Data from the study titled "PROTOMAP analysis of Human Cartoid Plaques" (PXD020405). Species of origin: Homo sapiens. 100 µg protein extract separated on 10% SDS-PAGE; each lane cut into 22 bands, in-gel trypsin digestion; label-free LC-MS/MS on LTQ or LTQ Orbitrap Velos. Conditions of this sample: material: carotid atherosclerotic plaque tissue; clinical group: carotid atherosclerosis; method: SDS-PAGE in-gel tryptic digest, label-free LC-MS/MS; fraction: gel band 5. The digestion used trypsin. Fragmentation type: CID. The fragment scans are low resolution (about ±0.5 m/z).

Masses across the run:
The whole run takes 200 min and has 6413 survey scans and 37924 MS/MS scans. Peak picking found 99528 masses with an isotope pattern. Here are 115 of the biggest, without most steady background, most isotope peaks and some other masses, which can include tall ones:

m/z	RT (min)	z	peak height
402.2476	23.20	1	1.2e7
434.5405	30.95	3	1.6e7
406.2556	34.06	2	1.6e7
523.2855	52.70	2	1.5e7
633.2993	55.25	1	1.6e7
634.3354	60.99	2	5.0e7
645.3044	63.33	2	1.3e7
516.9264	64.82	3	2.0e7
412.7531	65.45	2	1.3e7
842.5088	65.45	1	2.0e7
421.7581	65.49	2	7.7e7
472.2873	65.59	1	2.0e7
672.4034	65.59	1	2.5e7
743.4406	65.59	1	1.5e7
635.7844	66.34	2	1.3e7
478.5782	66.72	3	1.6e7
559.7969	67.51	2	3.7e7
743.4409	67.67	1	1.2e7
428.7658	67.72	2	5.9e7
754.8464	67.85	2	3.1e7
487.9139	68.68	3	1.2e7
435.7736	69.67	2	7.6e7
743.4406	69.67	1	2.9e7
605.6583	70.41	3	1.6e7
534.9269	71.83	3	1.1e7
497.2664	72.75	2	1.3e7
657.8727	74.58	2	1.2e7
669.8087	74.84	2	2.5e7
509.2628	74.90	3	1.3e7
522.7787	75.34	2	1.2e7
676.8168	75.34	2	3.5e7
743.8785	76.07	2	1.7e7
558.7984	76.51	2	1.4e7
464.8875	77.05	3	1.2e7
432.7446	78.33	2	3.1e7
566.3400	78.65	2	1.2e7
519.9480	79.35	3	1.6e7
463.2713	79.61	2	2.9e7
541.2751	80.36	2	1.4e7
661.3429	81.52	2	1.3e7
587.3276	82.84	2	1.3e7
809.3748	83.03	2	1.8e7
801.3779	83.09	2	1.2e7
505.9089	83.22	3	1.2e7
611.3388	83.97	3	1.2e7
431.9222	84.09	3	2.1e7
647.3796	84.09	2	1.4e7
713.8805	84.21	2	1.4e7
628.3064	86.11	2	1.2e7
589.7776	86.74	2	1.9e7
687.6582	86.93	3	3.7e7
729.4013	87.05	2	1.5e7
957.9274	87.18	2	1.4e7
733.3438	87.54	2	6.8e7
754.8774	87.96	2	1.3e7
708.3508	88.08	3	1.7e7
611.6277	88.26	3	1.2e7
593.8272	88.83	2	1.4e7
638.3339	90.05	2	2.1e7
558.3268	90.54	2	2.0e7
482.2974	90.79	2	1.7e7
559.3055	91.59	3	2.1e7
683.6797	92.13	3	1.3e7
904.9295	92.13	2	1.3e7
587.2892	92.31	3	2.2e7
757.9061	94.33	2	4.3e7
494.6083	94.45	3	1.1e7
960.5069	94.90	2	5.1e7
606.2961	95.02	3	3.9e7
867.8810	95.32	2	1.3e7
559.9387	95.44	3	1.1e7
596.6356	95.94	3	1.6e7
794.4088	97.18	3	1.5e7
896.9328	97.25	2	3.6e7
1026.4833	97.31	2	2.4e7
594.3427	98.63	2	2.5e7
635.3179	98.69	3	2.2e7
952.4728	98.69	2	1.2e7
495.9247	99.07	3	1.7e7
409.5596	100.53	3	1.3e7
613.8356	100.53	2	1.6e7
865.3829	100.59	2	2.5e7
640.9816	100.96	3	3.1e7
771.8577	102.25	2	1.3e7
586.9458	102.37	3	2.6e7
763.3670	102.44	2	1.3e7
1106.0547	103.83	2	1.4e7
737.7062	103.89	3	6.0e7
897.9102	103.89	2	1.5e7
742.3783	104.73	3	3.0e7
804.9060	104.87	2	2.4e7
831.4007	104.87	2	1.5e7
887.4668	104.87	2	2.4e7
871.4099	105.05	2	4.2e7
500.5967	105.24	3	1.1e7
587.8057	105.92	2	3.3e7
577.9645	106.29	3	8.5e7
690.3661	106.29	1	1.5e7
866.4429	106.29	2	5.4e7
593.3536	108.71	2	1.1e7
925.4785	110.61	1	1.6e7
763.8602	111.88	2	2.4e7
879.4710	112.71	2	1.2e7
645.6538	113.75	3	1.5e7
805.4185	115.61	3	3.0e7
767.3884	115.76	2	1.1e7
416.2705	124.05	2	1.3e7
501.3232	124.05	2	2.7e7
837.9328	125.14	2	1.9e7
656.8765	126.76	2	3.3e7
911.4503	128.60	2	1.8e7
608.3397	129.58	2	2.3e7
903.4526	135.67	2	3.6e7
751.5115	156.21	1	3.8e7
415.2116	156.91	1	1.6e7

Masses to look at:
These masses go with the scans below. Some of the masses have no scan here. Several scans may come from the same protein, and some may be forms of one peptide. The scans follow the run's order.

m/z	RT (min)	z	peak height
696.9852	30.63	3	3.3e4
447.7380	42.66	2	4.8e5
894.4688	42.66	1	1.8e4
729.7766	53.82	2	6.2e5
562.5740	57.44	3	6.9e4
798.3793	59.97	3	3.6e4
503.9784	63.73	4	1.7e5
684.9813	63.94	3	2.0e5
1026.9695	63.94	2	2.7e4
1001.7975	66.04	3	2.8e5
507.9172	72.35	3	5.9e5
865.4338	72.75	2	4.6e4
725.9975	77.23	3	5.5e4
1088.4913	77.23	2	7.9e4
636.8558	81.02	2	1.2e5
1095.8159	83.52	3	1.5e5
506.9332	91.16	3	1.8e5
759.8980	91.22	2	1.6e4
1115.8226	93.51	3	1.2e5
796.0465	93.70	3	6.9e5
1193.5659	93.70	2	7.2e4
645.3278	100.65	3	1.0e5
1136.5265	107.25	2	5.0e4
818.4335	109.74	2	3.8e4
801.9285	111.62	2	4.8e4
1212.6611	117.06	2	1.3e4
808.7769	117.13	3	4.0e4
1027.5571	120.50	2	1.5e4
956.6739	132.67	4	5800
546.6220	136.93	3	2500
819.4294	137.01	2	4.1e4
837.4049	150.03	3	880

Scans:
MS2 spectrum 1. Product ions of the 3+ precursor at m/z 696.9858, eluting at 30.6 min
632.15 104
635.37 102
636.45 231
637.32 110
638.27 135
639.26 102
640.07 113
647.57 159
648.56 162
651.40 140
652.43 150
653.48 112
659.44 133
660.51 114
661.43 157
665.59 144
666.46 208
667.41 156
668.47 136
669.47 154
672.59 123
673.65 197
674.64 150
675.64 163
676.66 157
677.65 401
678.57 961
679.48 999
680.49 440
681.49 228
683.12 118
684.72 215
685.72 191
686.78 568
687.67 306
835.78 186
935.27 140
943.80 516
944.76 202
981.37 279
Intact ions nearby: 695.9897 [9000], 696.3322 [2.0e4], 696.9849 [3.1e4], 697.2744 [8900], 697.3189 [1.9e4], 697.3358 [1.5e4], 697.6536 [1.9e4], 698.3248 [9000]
Best hit: not identified

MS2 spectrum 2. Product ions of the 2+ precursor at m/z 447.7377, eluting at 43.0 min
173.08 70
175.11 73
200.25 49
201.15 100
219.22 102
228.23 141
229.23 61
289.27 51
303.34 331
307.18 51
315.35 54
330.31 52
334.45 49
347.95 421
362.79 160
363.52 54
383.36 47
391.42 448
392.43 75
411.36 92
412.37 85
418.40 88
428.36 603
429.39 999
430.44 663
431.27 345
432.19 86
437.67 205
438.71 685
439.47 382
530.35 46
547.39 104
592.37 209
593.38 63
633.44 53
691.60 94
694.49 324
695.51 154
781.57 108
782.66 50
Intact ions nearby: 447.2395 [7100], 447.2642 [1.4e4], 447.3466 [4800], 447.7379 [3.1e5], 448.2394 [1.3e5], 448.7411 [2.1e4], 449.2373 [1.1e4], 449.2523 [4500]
Best hit: ISFEDRK, 0.98
From: Filamin-A (FLNA, P21333)
What each peak is:
a2	173.08
b2	201.15
y2	303.34
b3-18	330.31
y5^2+	347.95
y6^2+	391.42
y3	418.40
prec-18^2+	438.71
y4-17	530.35
y4	547.39
b5	592.37
b5 M+1	593.38
y5	694.49
y5 M+1	695.51
y6	781.57
y6 M+1	782.66

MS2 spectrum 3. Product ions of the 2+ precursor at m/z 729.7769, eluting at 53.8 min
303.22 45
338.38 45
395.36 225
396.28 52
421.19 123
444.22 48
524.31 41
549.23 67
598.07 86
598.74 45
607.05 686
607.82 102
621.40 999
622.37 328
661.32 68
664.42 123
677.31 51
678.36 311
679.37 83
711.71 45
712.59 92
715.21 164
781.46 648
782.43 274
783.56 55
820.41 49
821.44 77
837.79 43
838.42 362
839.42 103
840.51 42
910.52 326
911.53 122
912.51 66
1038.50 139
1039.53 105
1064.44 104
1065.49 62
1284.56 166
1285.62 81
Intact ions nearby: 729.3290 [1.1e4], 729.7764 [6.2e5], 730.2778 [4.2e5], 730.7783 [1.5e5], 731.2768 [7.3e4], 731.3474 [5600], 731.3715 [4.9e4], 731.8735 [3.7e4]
Best hit: MDC(pam)QEC(cam)PEGYR, 0.90
From: Filamin-A (FLNA, P21333)
What each peak is:
y2	338.38
y3	395.36
y3 M+1	396.28
b3	421.19
y4	524.31
b4	549.23
y9-18^2+	598.07
y9^2+	607.05
y5	621.40
y5 M+1	622.37
b5-17	661.32
y10^2+	664.42
b5	678.36
b5 M+1	679.37
y6	781.46
y6 M+1	782.43
b6-18	820.41
b6-17	821.44
b6	838.42
b6 M+1	839.42
y7	910.52
y7 M+1	911.53
y8	1038.50
y8 M+1	1039.53
b8	1064.44
b8 M+1	1065.49
b10	1284.56
b10 M+1	1285.62

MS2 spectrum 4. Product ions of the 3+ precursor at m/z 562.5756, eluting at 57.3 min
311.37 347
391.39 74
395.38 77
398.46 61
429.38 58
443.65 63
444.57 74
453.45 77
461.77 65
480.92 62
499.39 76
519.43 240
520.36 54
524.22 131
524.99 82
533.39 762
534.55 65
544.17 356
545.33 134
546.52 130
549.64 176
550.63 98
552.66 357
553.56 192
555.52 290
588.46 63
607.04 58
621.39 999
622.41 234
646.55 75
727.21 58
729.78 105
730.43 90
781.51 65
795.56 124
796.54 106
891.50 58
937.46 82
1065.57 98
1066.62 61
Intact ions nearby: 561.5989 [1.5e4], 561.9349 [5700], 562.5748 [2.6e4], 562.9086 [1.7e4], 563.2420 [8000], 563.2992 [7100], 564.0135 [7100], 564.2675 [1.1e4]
Compared with scan 3, this peptide measures about 227.17 Da heavier. The peaks in common include scan 3's y3, y4, y5, y6 and y9^2+. Moved by the same mass: that scan's b6 to 1065.57 (b8 here).
Best hit: VKMDC(pam)QEC(cam)PEGYR, 0.60
From: Filamin-A (FLNA, P21333), if the peptide is right
What each peak is:
y5^2+	311.37
y6^2+	391.39
y3	395.38
b7^2+	453.45
y4	524.22
b8^2+	533.39
y9^2+	607.04
y5	621.39
y5 M+1	622.41
b10^2+	646.55
y11^2+	729.78
y6	781.51
b8	1065.57
b8 M+1	1066.62

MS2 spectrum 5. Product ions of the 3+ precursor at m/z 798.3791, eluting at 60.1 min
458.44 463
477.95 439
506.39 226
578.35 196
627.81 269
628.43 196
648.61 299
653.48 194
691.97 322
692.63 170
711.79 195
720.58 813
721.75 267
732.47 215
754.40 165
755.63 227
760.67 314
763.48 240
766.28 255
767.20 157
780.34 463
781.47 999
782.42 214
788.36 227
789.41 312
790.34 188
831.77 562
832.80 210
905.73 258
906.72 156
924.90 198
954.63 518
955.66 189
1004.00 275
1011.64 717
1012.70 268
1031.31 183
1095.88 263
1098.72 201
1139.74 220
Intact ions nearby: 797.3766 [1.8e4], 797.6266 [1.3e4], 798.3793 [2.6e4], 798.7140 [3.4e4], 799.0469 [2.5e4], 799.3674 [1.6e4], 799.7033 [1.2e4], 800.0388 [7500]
Best hit: GDTGAKGEP(ox)GP(ox)VGVQGPP(ox)GPAGEEGK, 0.25
From: Collagen alpha-1(I) chain (COL1A1, P02452), if the peptide is right
What each peak is:
y10^2+	477.95
y11^2+	506.39
b13^2+	578.35
b14^2+	627.81
y14^2+	648.61
b15^2+	691.97
b16^2+	720.58
y16^2+	754.40
y10	954.63
y10 M+1	955.66
y11	1011.64
y11 M+1	1012.70
b23^2+	1031.31
b24^2+	1095.88
b12	1098.72
y12	1139.74

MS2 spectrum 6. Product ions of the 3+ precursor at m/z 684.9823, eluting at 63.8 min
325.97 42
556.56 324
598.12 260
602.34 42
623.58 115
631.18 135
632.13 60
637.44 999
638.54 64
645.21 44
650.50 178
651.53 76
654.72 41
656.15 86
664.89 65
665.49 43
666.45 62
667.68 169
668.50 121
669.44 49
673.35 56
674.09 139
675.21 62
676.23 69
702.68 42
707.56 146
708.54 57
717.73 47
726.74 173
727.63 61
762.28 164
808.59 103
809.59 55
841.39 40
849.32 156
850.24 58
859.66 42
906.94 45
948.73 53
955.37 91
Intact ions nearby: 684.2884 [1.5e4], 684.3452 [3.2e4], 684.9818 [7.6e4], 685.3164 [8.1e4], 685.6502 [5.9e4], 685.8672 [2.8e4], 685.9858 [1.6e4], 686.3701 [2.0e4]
Best hit: SGPDC(pam)AGSLKEETGPSYQR, 0.85
From: Synaptopodin-2 (SYNPO2, Q9UMS6)
What each peak is:
y5^2+	325.97
y10^2+	598.12
b6	602.34
b12^2+	623.58
y17^3+	637.44
y5	650.50
y5 M+1	651.53
y11^2+	654.72
y18^3+	656.15
b13^2+	674.09
b14^2+	702.68
y6	707.56
y6 M+1	708.54
y13^2+	726.74
y14^2+	762.28
y7	808.59
y7 M+1	809.59
y15^2+	849.32
b9	859.66
y17^2+	955.37

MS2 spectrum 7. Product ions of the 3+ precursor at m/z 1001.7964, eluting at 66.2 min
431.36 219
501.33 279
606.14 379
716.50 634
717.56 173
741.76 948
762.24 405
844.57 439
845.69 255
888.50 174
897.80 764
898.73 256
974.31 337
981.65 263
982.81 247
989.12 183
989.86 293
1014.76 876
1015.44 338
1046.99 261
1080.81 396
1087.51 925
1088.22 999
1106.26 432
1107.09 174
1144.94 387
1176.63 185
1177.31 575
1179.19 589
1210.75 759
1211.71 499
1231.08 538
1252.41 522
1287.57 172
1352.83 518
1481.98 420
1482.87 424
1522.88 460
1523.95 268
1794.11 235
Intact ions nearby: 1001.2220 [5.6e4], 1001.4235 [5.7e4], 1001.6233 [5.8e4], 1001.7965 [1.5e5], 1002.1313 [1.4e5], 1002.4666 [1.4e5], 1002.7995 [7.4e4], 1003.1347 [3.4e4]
Best hit: GDRGDP(ox)GPAGLP(ox)GSQGAP(ox)GTP(ox)GPVGAP(ox)GDAGQR, 0.25 or GDRGDP(ox)GP(ox)AGLPGSQGAP(ox)GTP(ox)GPVGAP(ox)GDAGQR, 0.10
Positional isomers that this scan does not fully resolve.
From: Collagen alpha-2(V) chain (COL5A2, P05997), if the peptide is right
What each peak is, assuming the first:
y4	431.36
b5	501.33
y13^2+	606.14
y7	716.50
y7 M+1	717.56
y16^2+	741.76
b17^2+	762.24
y9	844.57
y9 M+1	845.69
b20-18^2+	888.50
b20^2+	897.80
a11	981.65
y22-18^2+	989.12
y22-17^2+	989.86
b24^2+	1080.81
b26^2+	1144.94
y13	1210.75
y13 M+1	1211.71
y28^2+	1252.41
b29^2+	1287.57
y16	1481.98
y16 M+1	1482.87
b17	1522.88
b17 M+1	1523.95
b20	1794.11

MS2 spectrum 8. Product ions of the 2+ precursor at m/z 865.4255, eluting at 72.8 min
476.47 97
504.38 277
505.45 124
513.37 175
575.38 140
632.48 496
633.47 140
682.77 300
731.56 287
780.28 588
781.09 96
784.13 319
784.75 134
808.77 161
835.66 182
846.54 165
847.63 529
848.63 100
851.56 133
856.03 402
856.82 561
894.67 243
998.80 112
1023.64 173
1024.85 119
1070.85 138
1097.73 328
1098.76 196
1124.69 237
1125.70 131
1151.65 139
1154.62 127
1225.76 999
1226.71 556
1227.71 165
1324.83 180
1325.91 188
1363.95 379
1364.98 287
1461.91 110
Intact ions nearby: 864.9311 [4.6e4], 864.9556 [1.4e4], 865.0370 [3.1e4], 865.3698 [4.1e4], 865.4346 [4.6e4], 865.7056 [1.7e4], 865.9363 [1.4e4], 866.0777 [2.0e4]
Best hit: LGPHVTTEYVGPSSER isolated at M+1, 0.90
From: Thrombospondin-2 (THBS2, P35442)
What each peak is:
a5	476.47
b5	504.38
b5 M+1	505.45
y5	575.38
y6	632.48
y6 M+1	633.47
y7	731.56
y14^2+	780.28
y15^2+	808.77
b8	835.66
prec-18^2+	856.03
y8	894.67
b9	998.80
y9	1023.64
b10	1097.73
b10 M+1	1098.76
y10	1124.69
y10 M+1	1125.70
b11	1154.62
y11	1225.76
y11 M+1	1226.71
y12	1324.83
y12 M+1	1325.91
y13	1461.91

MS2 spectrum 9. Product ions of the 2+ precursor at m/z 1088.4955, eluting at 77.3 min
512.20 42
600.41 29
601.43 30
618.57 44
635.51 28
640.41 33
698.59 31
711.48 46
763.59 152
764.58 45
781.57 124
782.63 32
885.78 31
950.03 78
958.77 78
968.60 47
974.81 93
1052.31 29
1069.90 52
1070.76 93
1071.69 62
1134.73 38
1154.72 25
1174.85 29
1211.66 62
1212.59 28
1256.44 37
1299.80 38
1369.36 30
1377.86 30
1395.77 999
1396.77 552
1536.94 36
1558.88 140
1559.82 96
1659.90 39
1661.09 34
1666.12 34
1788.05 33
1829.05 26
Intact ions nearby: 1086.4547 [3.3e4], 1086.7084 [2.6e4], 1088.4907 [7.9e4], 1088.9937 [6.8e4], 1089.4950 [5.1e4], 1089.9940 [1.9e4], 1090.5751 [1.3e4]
Best hit: FIQQTYPSGGEEQAQYC(cam)R(me), 0.85
From: Programmed cell death 6-interacting protein (PDCD6IP, Q8WUM4)
What each peak is:
b5-18	600.41
b5-17	601.43
b5	618.57
y4	640.41
y12^2+	698.59
y5	711.48
b6-18	763.59
b6	781.57
b6 M+1	782.63
y16^2+	958.77
y7	968.60
y9	1154.72
y10	1211.66
y10 M+1	1212.59
y12-18	1377.86
y12	1395.77
y12 M+1	1396.77
b14	1536.94
y13	1558.88
y13 M+1	1559.82
y14	1659.90
y14 M+1	1661.09
y15	1788.05

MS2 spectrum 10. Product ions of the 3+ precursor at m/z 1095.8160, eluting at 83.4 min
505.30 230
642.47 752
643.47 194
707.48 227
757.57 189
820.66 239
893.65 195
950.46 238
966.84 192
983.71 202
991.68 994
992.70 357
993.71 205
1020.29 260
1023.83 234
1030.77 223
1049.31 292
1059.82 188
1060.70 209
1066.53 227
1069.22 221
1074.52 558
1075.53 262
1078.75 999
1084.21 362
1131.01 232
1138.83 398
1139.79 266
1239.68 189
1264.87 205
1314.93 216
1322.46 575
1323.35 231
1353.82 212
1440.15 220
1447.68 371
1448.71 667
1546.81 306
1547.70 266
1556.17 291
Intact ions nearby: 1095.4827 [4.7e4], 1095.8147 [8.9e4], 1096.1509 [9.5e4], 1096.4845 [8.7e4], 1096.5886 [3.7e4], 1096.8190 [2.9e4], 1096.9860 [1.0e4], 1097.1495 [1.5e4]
Best hit: AGVYPEKDQAEN(deam)EDGAQENTFSM(ox)DPQLER, 0.45 or AGVYPEKDQAENEDGAQ(deam)ENTFSM(ox)DPQLER, 0.20 or AGVYPEKDQ(deam)AENEDGAQENTFSM(ox)DPQLER, 0.15 or AGVYPEKDQAENEDGAQENTFSM(ox)DPQLER isolated at M+1, 0.05
From: Dynamin-2 (DNM2, P50570), if the peptide is right
What each peak is, assuming the first:
y5	642.47
y5 M+1	643.47
y6	757.57
b17-18^2+	893.65
y8	991.68
y8 M+1	992.70
y26^3+	1020.29
b10	1059.82
b20^2+	1074.52
y9	1138.83
y9 M+1	1139.79
y10	1239.68
b24^2+	1322.46
y11	1353.82
b28^2+	1556.17

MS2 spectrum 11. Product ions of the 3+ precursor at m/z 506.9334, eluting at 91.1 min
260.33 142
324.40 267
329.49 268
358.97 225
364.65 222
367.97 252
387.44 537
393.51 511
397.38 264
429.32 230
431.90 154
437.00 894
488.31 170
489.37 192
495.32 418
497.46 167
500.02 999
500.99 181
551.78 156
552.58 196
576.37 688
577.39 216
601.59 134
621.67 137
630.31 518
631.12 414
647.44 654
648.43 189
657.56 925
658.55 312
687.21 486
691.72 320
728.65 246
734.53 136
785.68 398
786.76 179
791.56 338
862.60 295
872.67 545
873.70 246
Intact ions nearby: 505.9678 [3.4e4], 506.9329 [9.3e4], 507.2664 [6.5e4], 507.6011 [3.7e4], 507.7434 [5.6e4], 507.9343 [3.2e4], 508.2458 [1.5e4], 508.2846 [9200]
Best hit: HYQFASGAFLHIK, 0.99
From: Programmed cell death 6-interacting protein (PDCD6IP, Q8WUM4)
What each peak is:
y2	260.33
b5^2+	324.40
y5^2+	329.49
y10^3+ or y6^2+	364.65
b6^2+	367.97
b7-18^2+	387.44
y7^2+	393.51
y3	397.38
b3	429.32
b8^2+	431.90
y8^2+	437.00
b4	576.37
b4 M+1	577.39
b11-18^2+	621.67
b5	647.44
b5 M+1	648.43
y5	657.56
y5 M+1	658.55
b12^2+	687.21
y12^2+	691.72
y6	728.65
b6	734.53
y7	785.68
y7 M+1	786.76
b7	791.56
b8	862.60
y8	872.67
y8 M+1	873.70

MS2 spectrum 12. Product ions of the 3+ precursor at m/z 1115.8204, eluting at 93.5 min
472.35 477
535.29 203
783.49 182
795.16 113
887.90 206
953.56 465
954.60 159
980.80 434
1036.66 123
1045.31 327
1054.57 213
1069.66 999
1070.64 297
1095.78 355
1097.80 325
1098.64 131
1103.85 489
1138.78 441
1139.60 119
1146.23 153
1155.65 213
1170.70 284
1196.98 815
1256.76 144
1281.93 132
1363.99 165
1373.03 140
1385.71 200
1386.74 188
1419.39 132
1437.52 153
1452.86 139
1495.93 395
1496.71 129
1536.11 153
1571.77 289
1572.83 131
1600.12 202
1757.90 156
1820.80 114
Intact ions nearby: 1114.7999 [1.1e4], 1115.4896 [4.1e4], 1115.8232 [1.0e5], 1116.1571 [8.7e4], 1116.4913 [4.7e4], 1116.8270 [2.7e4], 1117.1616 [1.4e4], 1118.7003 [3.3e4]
Best hit: GPAESPDEGITTTEGEGEC(cam)EQ(deam)TPEELEPVEK, 0.85
From: Microtubule-associated protein 1B (MAP1B, P46821)
What each peak is:
y4	472.35
y9^2+	535.29
b8	783.49
y13^2+	795.16
y15^2+	887.90
b10	953.56
y17^2+	980.80
y18-18^2+ or b11-18	1036.66
y18^2+	1045.31
b11	1054.57
y9	1069.66
y9 M+1	1070.64
y19^2+	1095.78
b22^2+	1138.78
b12	1155.65
y10	1170.70
y21^2+	1196.98
b13	1256.76
b26^2+	1373.03
b14	1385.71
b14 M+1	1386.74
b27^2+	1437.52
y26^2+	1452.86
y27^2+	1495.93
b29^2+	1536.11
b16	1571.77
b16 M+1	1572.83
b30^2+	1600.12
b18 or y15-17	1757.90

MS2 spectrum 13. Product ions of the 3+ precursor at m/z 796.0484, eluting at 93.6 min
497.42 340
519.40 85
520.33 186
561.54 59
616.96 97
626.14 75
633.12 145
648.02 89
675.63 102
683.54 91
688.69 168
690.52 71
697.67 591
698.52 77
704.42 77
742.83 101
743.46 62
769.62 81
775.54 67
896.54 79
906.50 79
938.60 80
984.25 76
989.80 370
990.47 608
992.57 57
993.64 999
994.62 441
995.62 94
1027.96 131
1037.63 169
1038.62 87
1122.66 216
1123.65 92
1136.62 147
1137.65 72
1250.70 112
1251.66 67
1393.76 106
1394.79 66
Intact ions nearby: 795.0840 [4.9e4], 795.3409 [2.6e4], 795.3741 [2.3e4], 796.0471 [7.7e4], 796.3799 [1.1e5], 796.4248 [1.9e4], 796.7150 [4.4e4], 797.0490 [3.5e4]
Best hit: KDGSC(cam)GVAYVVQEPGDYEVSVK, 0.90
From: Filamin-A (FLNA, P21333)
What each peak is:
y9^2+	497.42
b10^2+	519.40
a5	520.33
y5	561.54
y11-18^2+	616.96
y11^2+	626.14
b12^2+	633.12
y12^2+	675.63
b13-18^2+	688.69
b13^2+	697.67
b7	704.42
b8	775.54
y8	896.54
b9	938.60
y9	993.64
y9 M+1	994.62
b19^2+	1027.96
b10	1037.63
b10 M+1	1038.62
y10	1122.66
y10 M+1	1123.65
b11	1136.62
b11 M+1	1137.65
y11	1250.70
y11 M+1	1251.66
b13	1393.76
b13 M+1	1394.79

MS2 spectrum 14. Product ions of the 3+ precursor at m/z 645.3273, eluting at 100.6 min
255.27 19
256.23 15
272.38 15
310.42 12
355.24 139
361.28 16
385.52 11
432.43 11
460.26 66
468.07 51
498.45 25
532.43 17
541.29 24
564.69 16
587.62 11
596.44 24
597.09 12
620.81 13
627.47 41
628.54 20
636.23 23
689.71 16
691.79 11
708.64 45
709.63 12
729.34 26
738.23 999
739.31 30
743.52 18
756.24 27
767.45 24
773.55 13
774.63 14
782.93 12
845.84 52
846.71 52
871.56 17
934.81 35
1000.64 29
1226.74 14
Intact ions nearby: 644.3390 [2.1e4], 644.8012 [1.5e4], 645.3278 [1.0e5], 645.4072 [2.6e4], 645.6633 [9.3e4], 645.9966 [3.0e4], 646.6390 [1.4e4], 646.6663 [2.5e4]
Best hit: GEC(pam)VPGEQEPEPILIPR, 0.70
From: Protein AMBP (AMBP, P02760), if the peptide is right
What each peak is:
y6^2+	355.24
b4	460.26
y8^2+	468.07
y4	498.45
y6	708.64
y6 M+1	709.63
y13^2+	738.23
b8	871.56
y8	934.81
b9	1000.64

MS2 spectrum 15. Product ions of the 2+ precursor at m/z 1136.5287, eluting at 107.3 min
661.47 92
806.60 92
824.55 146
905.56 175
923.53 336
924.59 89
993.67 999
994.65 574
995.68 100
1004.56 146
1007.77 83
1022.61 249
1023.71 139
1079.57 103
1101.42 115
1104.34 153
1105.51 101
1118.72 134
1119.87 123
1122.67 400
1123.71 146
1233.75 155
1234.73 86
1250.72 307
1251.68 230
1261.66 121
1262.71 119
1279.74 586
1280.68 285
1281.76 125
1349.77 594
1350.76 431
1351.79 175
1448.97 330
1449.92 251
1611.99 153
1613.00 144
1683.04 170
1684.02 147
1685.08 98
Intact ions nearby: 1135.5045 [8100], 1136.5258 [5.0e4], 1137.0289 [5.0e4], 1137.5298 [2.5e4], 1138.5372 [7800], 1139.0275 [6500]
Best hit: no reliable match

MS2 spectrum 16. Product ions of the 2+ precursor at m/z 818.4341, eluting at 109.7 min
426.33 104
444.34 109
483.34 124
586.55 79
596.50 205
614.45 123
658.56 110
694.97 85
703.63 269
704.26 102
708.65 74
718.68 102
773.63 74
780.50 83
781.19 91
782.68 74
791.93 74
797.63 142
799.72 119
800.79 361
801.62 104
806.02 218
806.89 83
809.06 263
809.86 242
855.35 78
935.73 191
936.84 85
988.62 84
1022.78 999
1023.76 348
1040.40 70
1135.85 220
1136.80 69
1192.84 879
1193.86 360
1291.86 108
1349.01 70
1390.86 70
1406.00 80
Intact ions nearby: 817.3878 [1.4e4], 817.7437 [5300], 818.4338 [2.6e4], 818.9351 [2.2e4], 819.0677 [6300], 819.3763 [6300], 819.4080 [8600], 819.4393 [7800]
Best hit: TEGGVGISNYAELVVK, 0.99
From: Receptor-type tyrosine-protein phosphatase mu (PTPRM, P28827)
What each peak is:
b5-18	426.33
b5	444.34
b6-18	483.34
a7	586.55
b7-18	596.50
b7	614.45
y6	658.56
y14^2+	703.63
b9-18	797.63
y8	935.73
y8 M+1	936.84
y9	1022.78
y9 M+1	1023.76
y10	1135.85
y10 M+1	1136.80
y11	1192.84
y11 M+1	1193.86
y12	1291.86
y13	1349.01
b14	1390.86
y14	1406.00

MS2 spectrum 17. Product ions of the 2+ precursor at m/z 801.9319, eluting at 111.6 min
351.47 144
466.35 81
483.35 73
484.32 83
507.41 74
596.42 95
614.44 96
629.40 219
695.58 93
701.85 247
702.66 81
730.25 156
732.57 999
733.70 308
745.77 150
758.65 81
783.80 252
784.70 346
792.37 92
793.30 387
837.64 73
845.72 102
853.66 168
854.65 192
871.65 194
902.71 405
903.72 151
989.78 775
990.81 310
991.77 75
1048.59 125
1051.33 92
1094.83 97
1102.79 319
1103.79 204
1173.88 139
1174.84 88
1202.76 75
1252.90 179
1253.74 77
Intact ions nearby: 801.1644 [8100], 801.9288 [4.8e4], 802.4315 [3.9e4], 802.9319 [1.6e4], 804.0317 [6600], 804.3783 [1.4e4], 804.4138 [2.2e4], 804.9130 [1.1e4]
Best hit: LSNN(deam)ALSGLPQGVFGK, 0.60 or LSN(deam)NALSGLPQGVFGK, 0.35
Positional isomers that this scan does not fully resolve.
From: Carboxypeptidase N subunit 2 (CPN2, P22792)
What each peak is, assuming the first:
y3	351.47
b5-18	483.35
b5-17	484.32
y5	507.41
b6-18	596.42
b6	614.44
y7	732.57
y7 M+1	733.70
y15^2+	745.77
b8	758.65
prec-18^2+	793.30
y8	845.72
b9-18	853.66
b9-17	854.65
b9	871.65
y9	902.71
y9 M+1	903.72
y10	989.78
y10 M+1	990.81
y11	1102.79
y11 M+1	1103.79
y12	1173.88
y12 M+1	1174.84
b13	1252.90
b13 M+1	1253.74

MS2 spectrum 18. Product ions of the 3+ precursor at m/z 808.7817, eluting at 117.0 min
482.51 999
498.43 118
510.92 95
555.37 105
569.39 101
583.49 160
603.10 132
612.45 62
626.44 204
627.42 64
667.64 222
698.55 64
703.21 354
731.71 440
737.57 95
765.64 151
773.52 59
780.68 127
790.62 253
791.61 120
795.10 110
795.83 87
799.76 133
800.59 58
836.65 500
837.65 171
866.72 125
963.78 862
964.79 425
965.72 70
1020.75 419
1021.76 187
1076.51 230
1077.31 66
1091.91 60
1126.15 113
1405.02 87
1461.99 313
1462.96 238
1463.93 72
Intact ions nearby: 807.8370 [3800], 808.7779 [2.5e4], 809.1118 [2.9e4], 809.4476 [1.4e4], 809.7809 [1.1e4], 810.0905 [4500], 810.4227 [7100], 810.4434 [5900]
Best hit: VPETQPLAPSLAEAGPPADPLVVR, 0.90
From: A disintegrin and metalloproteinase with thrombospondin motifs 7 (ADAMTS7, Q9UKP4)
What each peak is:
y9^2+	482.51
y10^2+ or b10^2+	510.92
b5	555.37
y5	583.49
b12^2+	603.10
b13^2+	667.64
y6	698.55
y14^2+ or b14^2+	703.21
b15^2+	731.71
a7 or y15-18^2+	737.57
b7	765.64
y16^2+	795.10
b8	836.65
b8 M+1	837.65
y8	866.72
y9	963.78
y9 M+1	964.79
y10 or b10	1020.75
b22^2+	1076.51
y11	1091.91
y14 or b14	1405.02
b15	1461.99
b15 M+1	1462.96

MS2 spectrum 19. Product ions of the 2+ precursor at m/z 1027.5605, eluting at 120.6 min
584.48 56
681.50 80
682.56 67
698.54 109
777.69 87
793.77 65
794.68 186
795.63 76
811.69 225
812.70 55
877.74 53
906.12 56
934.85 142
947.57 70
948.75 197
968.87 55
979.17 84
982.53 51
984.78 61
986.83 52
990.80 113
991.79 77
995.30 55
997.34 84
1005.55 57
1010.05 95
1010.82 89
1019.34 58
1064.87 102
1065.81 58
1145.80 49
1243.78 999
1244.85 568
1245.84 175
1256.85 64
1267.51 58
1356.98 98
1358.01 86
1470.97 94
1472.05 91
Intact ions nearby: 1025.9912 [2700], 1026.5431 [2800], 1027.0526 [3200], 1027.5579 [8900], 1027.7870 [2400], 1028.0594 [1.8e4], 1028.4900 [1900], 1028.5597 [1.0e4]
Best hit: LNLSGVNLPGVLQQGC(cam)VSAK, 0.90
From: Ras-associated and pleckstrin homology domains-containing protein 1 (RAPH1, Q70E73)
What each peak is:
b6	584.48
b7-17	681.50
b7	698.54
b8-18	793.77
b8-17	794.68
b8-17 M+1	795.63
b8	811.69
b8 M+1	812.70
y8	877.74
b10-17	948.75
y9	990.80
y9 M+1	991.79
b11	1064.87
b11 M+1	1065.81
y12	1243.78
y12 M+1	1244.85
y13	1356.98
y13 M+1	1358.01
y14	1470.97
y14 M+1	1472.05

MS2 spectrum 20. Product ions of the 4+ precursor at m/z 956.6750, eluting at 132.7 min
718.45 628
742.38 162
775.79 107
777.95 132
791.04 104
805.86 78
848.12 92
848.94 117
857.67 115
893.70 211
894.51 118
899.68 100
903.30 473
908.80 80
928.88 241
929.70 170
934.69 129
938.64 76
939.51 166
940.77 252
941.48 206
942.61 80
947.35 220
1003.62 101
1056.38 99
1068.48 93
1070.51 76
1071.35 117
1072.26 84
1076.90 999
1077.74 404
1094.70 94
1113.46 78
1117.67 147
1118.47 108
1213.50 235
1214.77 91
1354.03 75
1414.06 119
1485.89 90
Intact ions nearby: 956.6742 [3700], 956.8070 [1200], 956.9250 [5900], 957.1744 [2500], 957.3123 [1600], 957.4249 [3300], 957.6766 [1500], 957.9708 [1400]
Best hit: GDQDAGAC(cam)EVNPLAC(cam)LPQAAAC(cam)APDLPAFSHGGFSHN(deam), 0.70
From: Amine oxidase [copper-containing] 3 (AOC3, Q16853), if the peptide is right
What each peak is:
y21^3+	718.45
y14^2+	742.38
y15^2+	777.95
y26^3+	903.30
y18^2+	928.88
y27^3+	941.48
y30^3+	1070.51
y21^2+	1076.90
y32^3+	1113.46
y23^2+	1213.50
y26^2+	1354.03

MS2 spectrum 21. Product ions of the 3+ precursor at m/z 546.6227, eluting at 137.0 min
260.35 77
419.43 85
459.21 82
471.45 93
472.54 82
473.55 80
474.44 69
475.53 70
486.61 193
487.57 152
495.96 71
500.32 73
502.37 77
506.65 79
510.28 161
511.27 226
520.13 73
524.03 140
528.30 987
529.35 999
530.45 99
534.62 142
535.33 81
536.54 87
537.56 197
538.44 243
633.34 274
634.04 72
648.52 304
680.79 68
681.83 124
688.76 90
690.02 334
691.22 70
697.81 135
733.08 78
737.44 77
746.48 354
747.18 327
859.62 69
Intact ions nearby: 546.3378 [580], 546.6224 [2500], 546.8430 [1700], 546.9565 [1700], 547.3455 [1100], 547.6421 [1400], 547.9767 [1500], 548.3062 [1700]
Best hit: LMESITDSLQM(ox)LIK, 0.75 or LM(ox)ESITDSLQMLIK, 0.15
Positional isomers that this scan does not fully resolve.
From: Synaptopodin-2 (SYNPO2, Q9UMS6)
What each peak is, assuming the first:
y2	260.35
b9^2+	495.96
y4-18	502.37
y4	520.13
y9-18^2+	524.03
b11^2+ or y11^2+	633.34
y5	648.52
b12-18^2+	680.79
b12^2+	690.02
y12^2+	697.81
b13-18^2+	737.44
b13^2+	746.48

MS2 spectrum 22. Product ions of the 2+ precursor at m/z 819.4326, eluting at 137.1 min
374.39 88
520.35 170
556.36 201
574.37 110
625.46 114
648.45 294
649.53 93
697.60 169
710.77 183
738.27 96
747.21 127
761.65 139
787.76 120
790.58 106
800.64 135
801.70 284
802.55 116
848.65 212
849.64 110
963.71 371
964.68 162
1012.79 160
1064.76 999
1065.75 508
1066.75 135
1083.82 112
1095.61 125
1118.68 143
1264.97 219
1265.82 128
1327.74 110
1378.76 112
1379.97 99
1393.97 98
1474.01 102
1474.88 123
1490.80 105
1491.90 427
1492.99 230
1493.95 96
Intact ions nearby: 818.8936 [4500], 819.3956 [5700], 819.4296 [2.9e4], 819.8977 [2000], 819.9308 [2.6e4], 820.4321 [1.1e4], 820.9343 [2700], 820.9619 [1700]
Best hit: LMESITDSLQM(ox)LIK, 0.99
From: Synaptopodin-2 (SYNPO2, Q9UMS6)
What each peak is:
b3	374.39
y4	520.35
b5-18	556.36
b5	574.37
y5	648.45
y5 M+1	649.53
y12^2+	697.60
y6	761.65
b7	790.58
y7	848.65
y7 M+1	849.64
y8	963.71
y8 M+1	964.68
y9	1064.76
y9 M+1	1065.75
b10	1118.68
y11	1264.97
b12	1378.76
y12	1393.97
b13-17	1474.88
b13	1491.90
b13 M+1	1492.99

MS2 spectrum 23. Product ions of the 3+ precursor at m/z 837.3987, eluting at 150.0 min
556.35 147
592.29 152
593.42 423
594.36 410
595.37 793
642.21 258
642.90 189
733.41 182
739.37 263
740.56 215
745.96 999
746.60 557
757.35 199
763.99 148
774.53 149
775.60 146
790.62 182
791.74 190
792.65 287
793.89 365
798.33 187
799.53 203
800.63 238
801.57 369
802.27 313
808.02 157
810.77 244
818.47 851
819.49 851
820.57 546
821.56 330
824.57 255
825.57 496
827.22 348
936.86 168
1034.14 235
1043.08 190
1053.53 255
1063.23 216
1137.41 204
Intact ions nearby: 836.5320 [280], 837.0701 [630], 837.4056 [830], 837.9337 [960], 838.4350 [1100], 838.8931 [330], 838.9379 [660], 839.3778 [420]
Best hit: unidentified

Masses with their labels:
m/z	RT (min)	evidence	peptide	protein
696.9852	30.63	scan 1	no label	-
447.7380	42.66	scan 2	ISFEDRK	FLNA
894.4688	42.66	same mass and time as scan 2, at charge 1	ISFEDRK	FLNA
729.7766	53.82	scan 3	MDC(pam)QEC(cam)PEGYR	FLNA
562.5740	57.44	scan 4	VKMDC(pam)QEC(cam)PEGYR (uncertain)	FLNA, if the peptide is right
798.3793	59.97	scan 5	GDTGAKGEP(ox)GP(ox)VGVQGPP(ox)GPAGEEGK (only a guess)	COL1A1, if the peptide is right
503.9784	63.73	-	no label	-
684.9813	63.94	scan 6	SGPDC(pam)AGSLKEETGPSYQR	SYNPO2
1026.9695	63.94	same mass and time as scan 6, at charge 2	SGPDC(pam)AGSLKEETGPSYQR	SYNPO2
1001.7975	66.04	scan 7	GDRGDP(ox)GPAGLP(ox)GSQGAP(ox)GTP(ox)GPVGAP(ox)GDAGQR (only a guess)	COL5A2, if the peptide is right
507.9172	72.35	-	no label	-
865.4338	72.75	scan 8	LGPHVTTEYVGPSSER isolated at M+1	THBS2
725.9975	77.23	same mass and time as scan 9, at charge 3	FIQQTYPSGGEEQAQYC(cam)R(me)	PDCD6IP
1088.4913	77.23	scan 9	FIQQTYPSGGEEQAQYC(cam)R(me)	PDCD6IP
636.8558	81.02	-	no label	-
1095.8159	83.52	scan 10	AGVYPEKDQAEN(deam)EDGAQENTFSM(ox)DPQLER (only a guess)	DNM2, if the peptide is right
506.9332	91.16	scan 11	HYQFASGAFLHIK	PDCD6IP
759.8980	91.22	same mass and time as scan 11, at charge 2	HYQFASGAFLHIK	PDCD6IP
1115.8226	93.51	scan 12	GPAESPDEGITTTEGEGEC(cam)EQ(deam)TPEELEPVEK	MAP1B
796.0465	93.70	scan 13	KDGSC(cam)GVAYVVQEPGDYEVSVK	FLNA
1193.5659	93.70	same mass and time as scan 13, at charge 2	KDGSC(cam)GVAYVVQEPGDYEVSVK	FLNA
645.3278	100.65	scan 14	GEC(pam)VPGEQEPEPILIPR (uncertain)	AMBP, if the peptide is right
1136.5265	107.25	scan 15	no label	-
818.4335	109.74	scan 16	TEGGVGISNYAELVVK	PTPRM
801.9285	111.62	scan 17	LSNN(deam)ALSGLPQGVFGK (site uncertain)	CPN2
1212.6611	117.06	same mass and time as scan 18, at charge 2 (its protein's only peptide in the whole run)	VPETQPLAPSLAEAGPPADPLVVR	ADAMTS7 (rests on one peptide)
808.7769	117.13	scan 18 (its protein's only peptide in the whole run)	VPETQPLAPSLAEAGPPADPLVVR	ADAMTS7 (rests on one peptide)
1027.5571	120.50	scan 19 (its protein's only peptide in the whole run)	LNLSGVNLPGVLQQGC(cam)VSAK	RAPH1 (rests on one peptide)
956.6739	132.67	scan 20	GDQDAGAC(cam)EVNPLAC(cam)LPQAAAC(cam)APDLPAFSHGGFSHN(deam) (uncertain)	AOC3, if the peptide is right
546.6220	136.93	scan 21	LMESITDSLQM(ox)LIK (site uncertain)	SYNPO2
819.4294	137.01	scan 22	LMESITDSLQM(ox)LIK	SYNPO2
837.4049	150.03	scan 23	no label	-

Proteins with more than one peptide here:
- Scans 2, 3 and 13: 3 peptides of Filamin-A (FLNA, P21333). These scans cover residues 2283-2310 and 2474-2484 of its 2647 residues. Scan 4 may belong here too.
- Scans 6, 21 and 22: 2 peptides of Synaptopodin-2 (SYNPO2, Q9UMS6). These scans cover residues 72-85 and 148-166 of its 1093 residues.
- Scans 9 and 11: 2 peptides of Programmed cell death 6-interacting protein (PDCD6IP, Q8WUM4). These scans cover residues 24-41 and 152-164 of its 868 residues.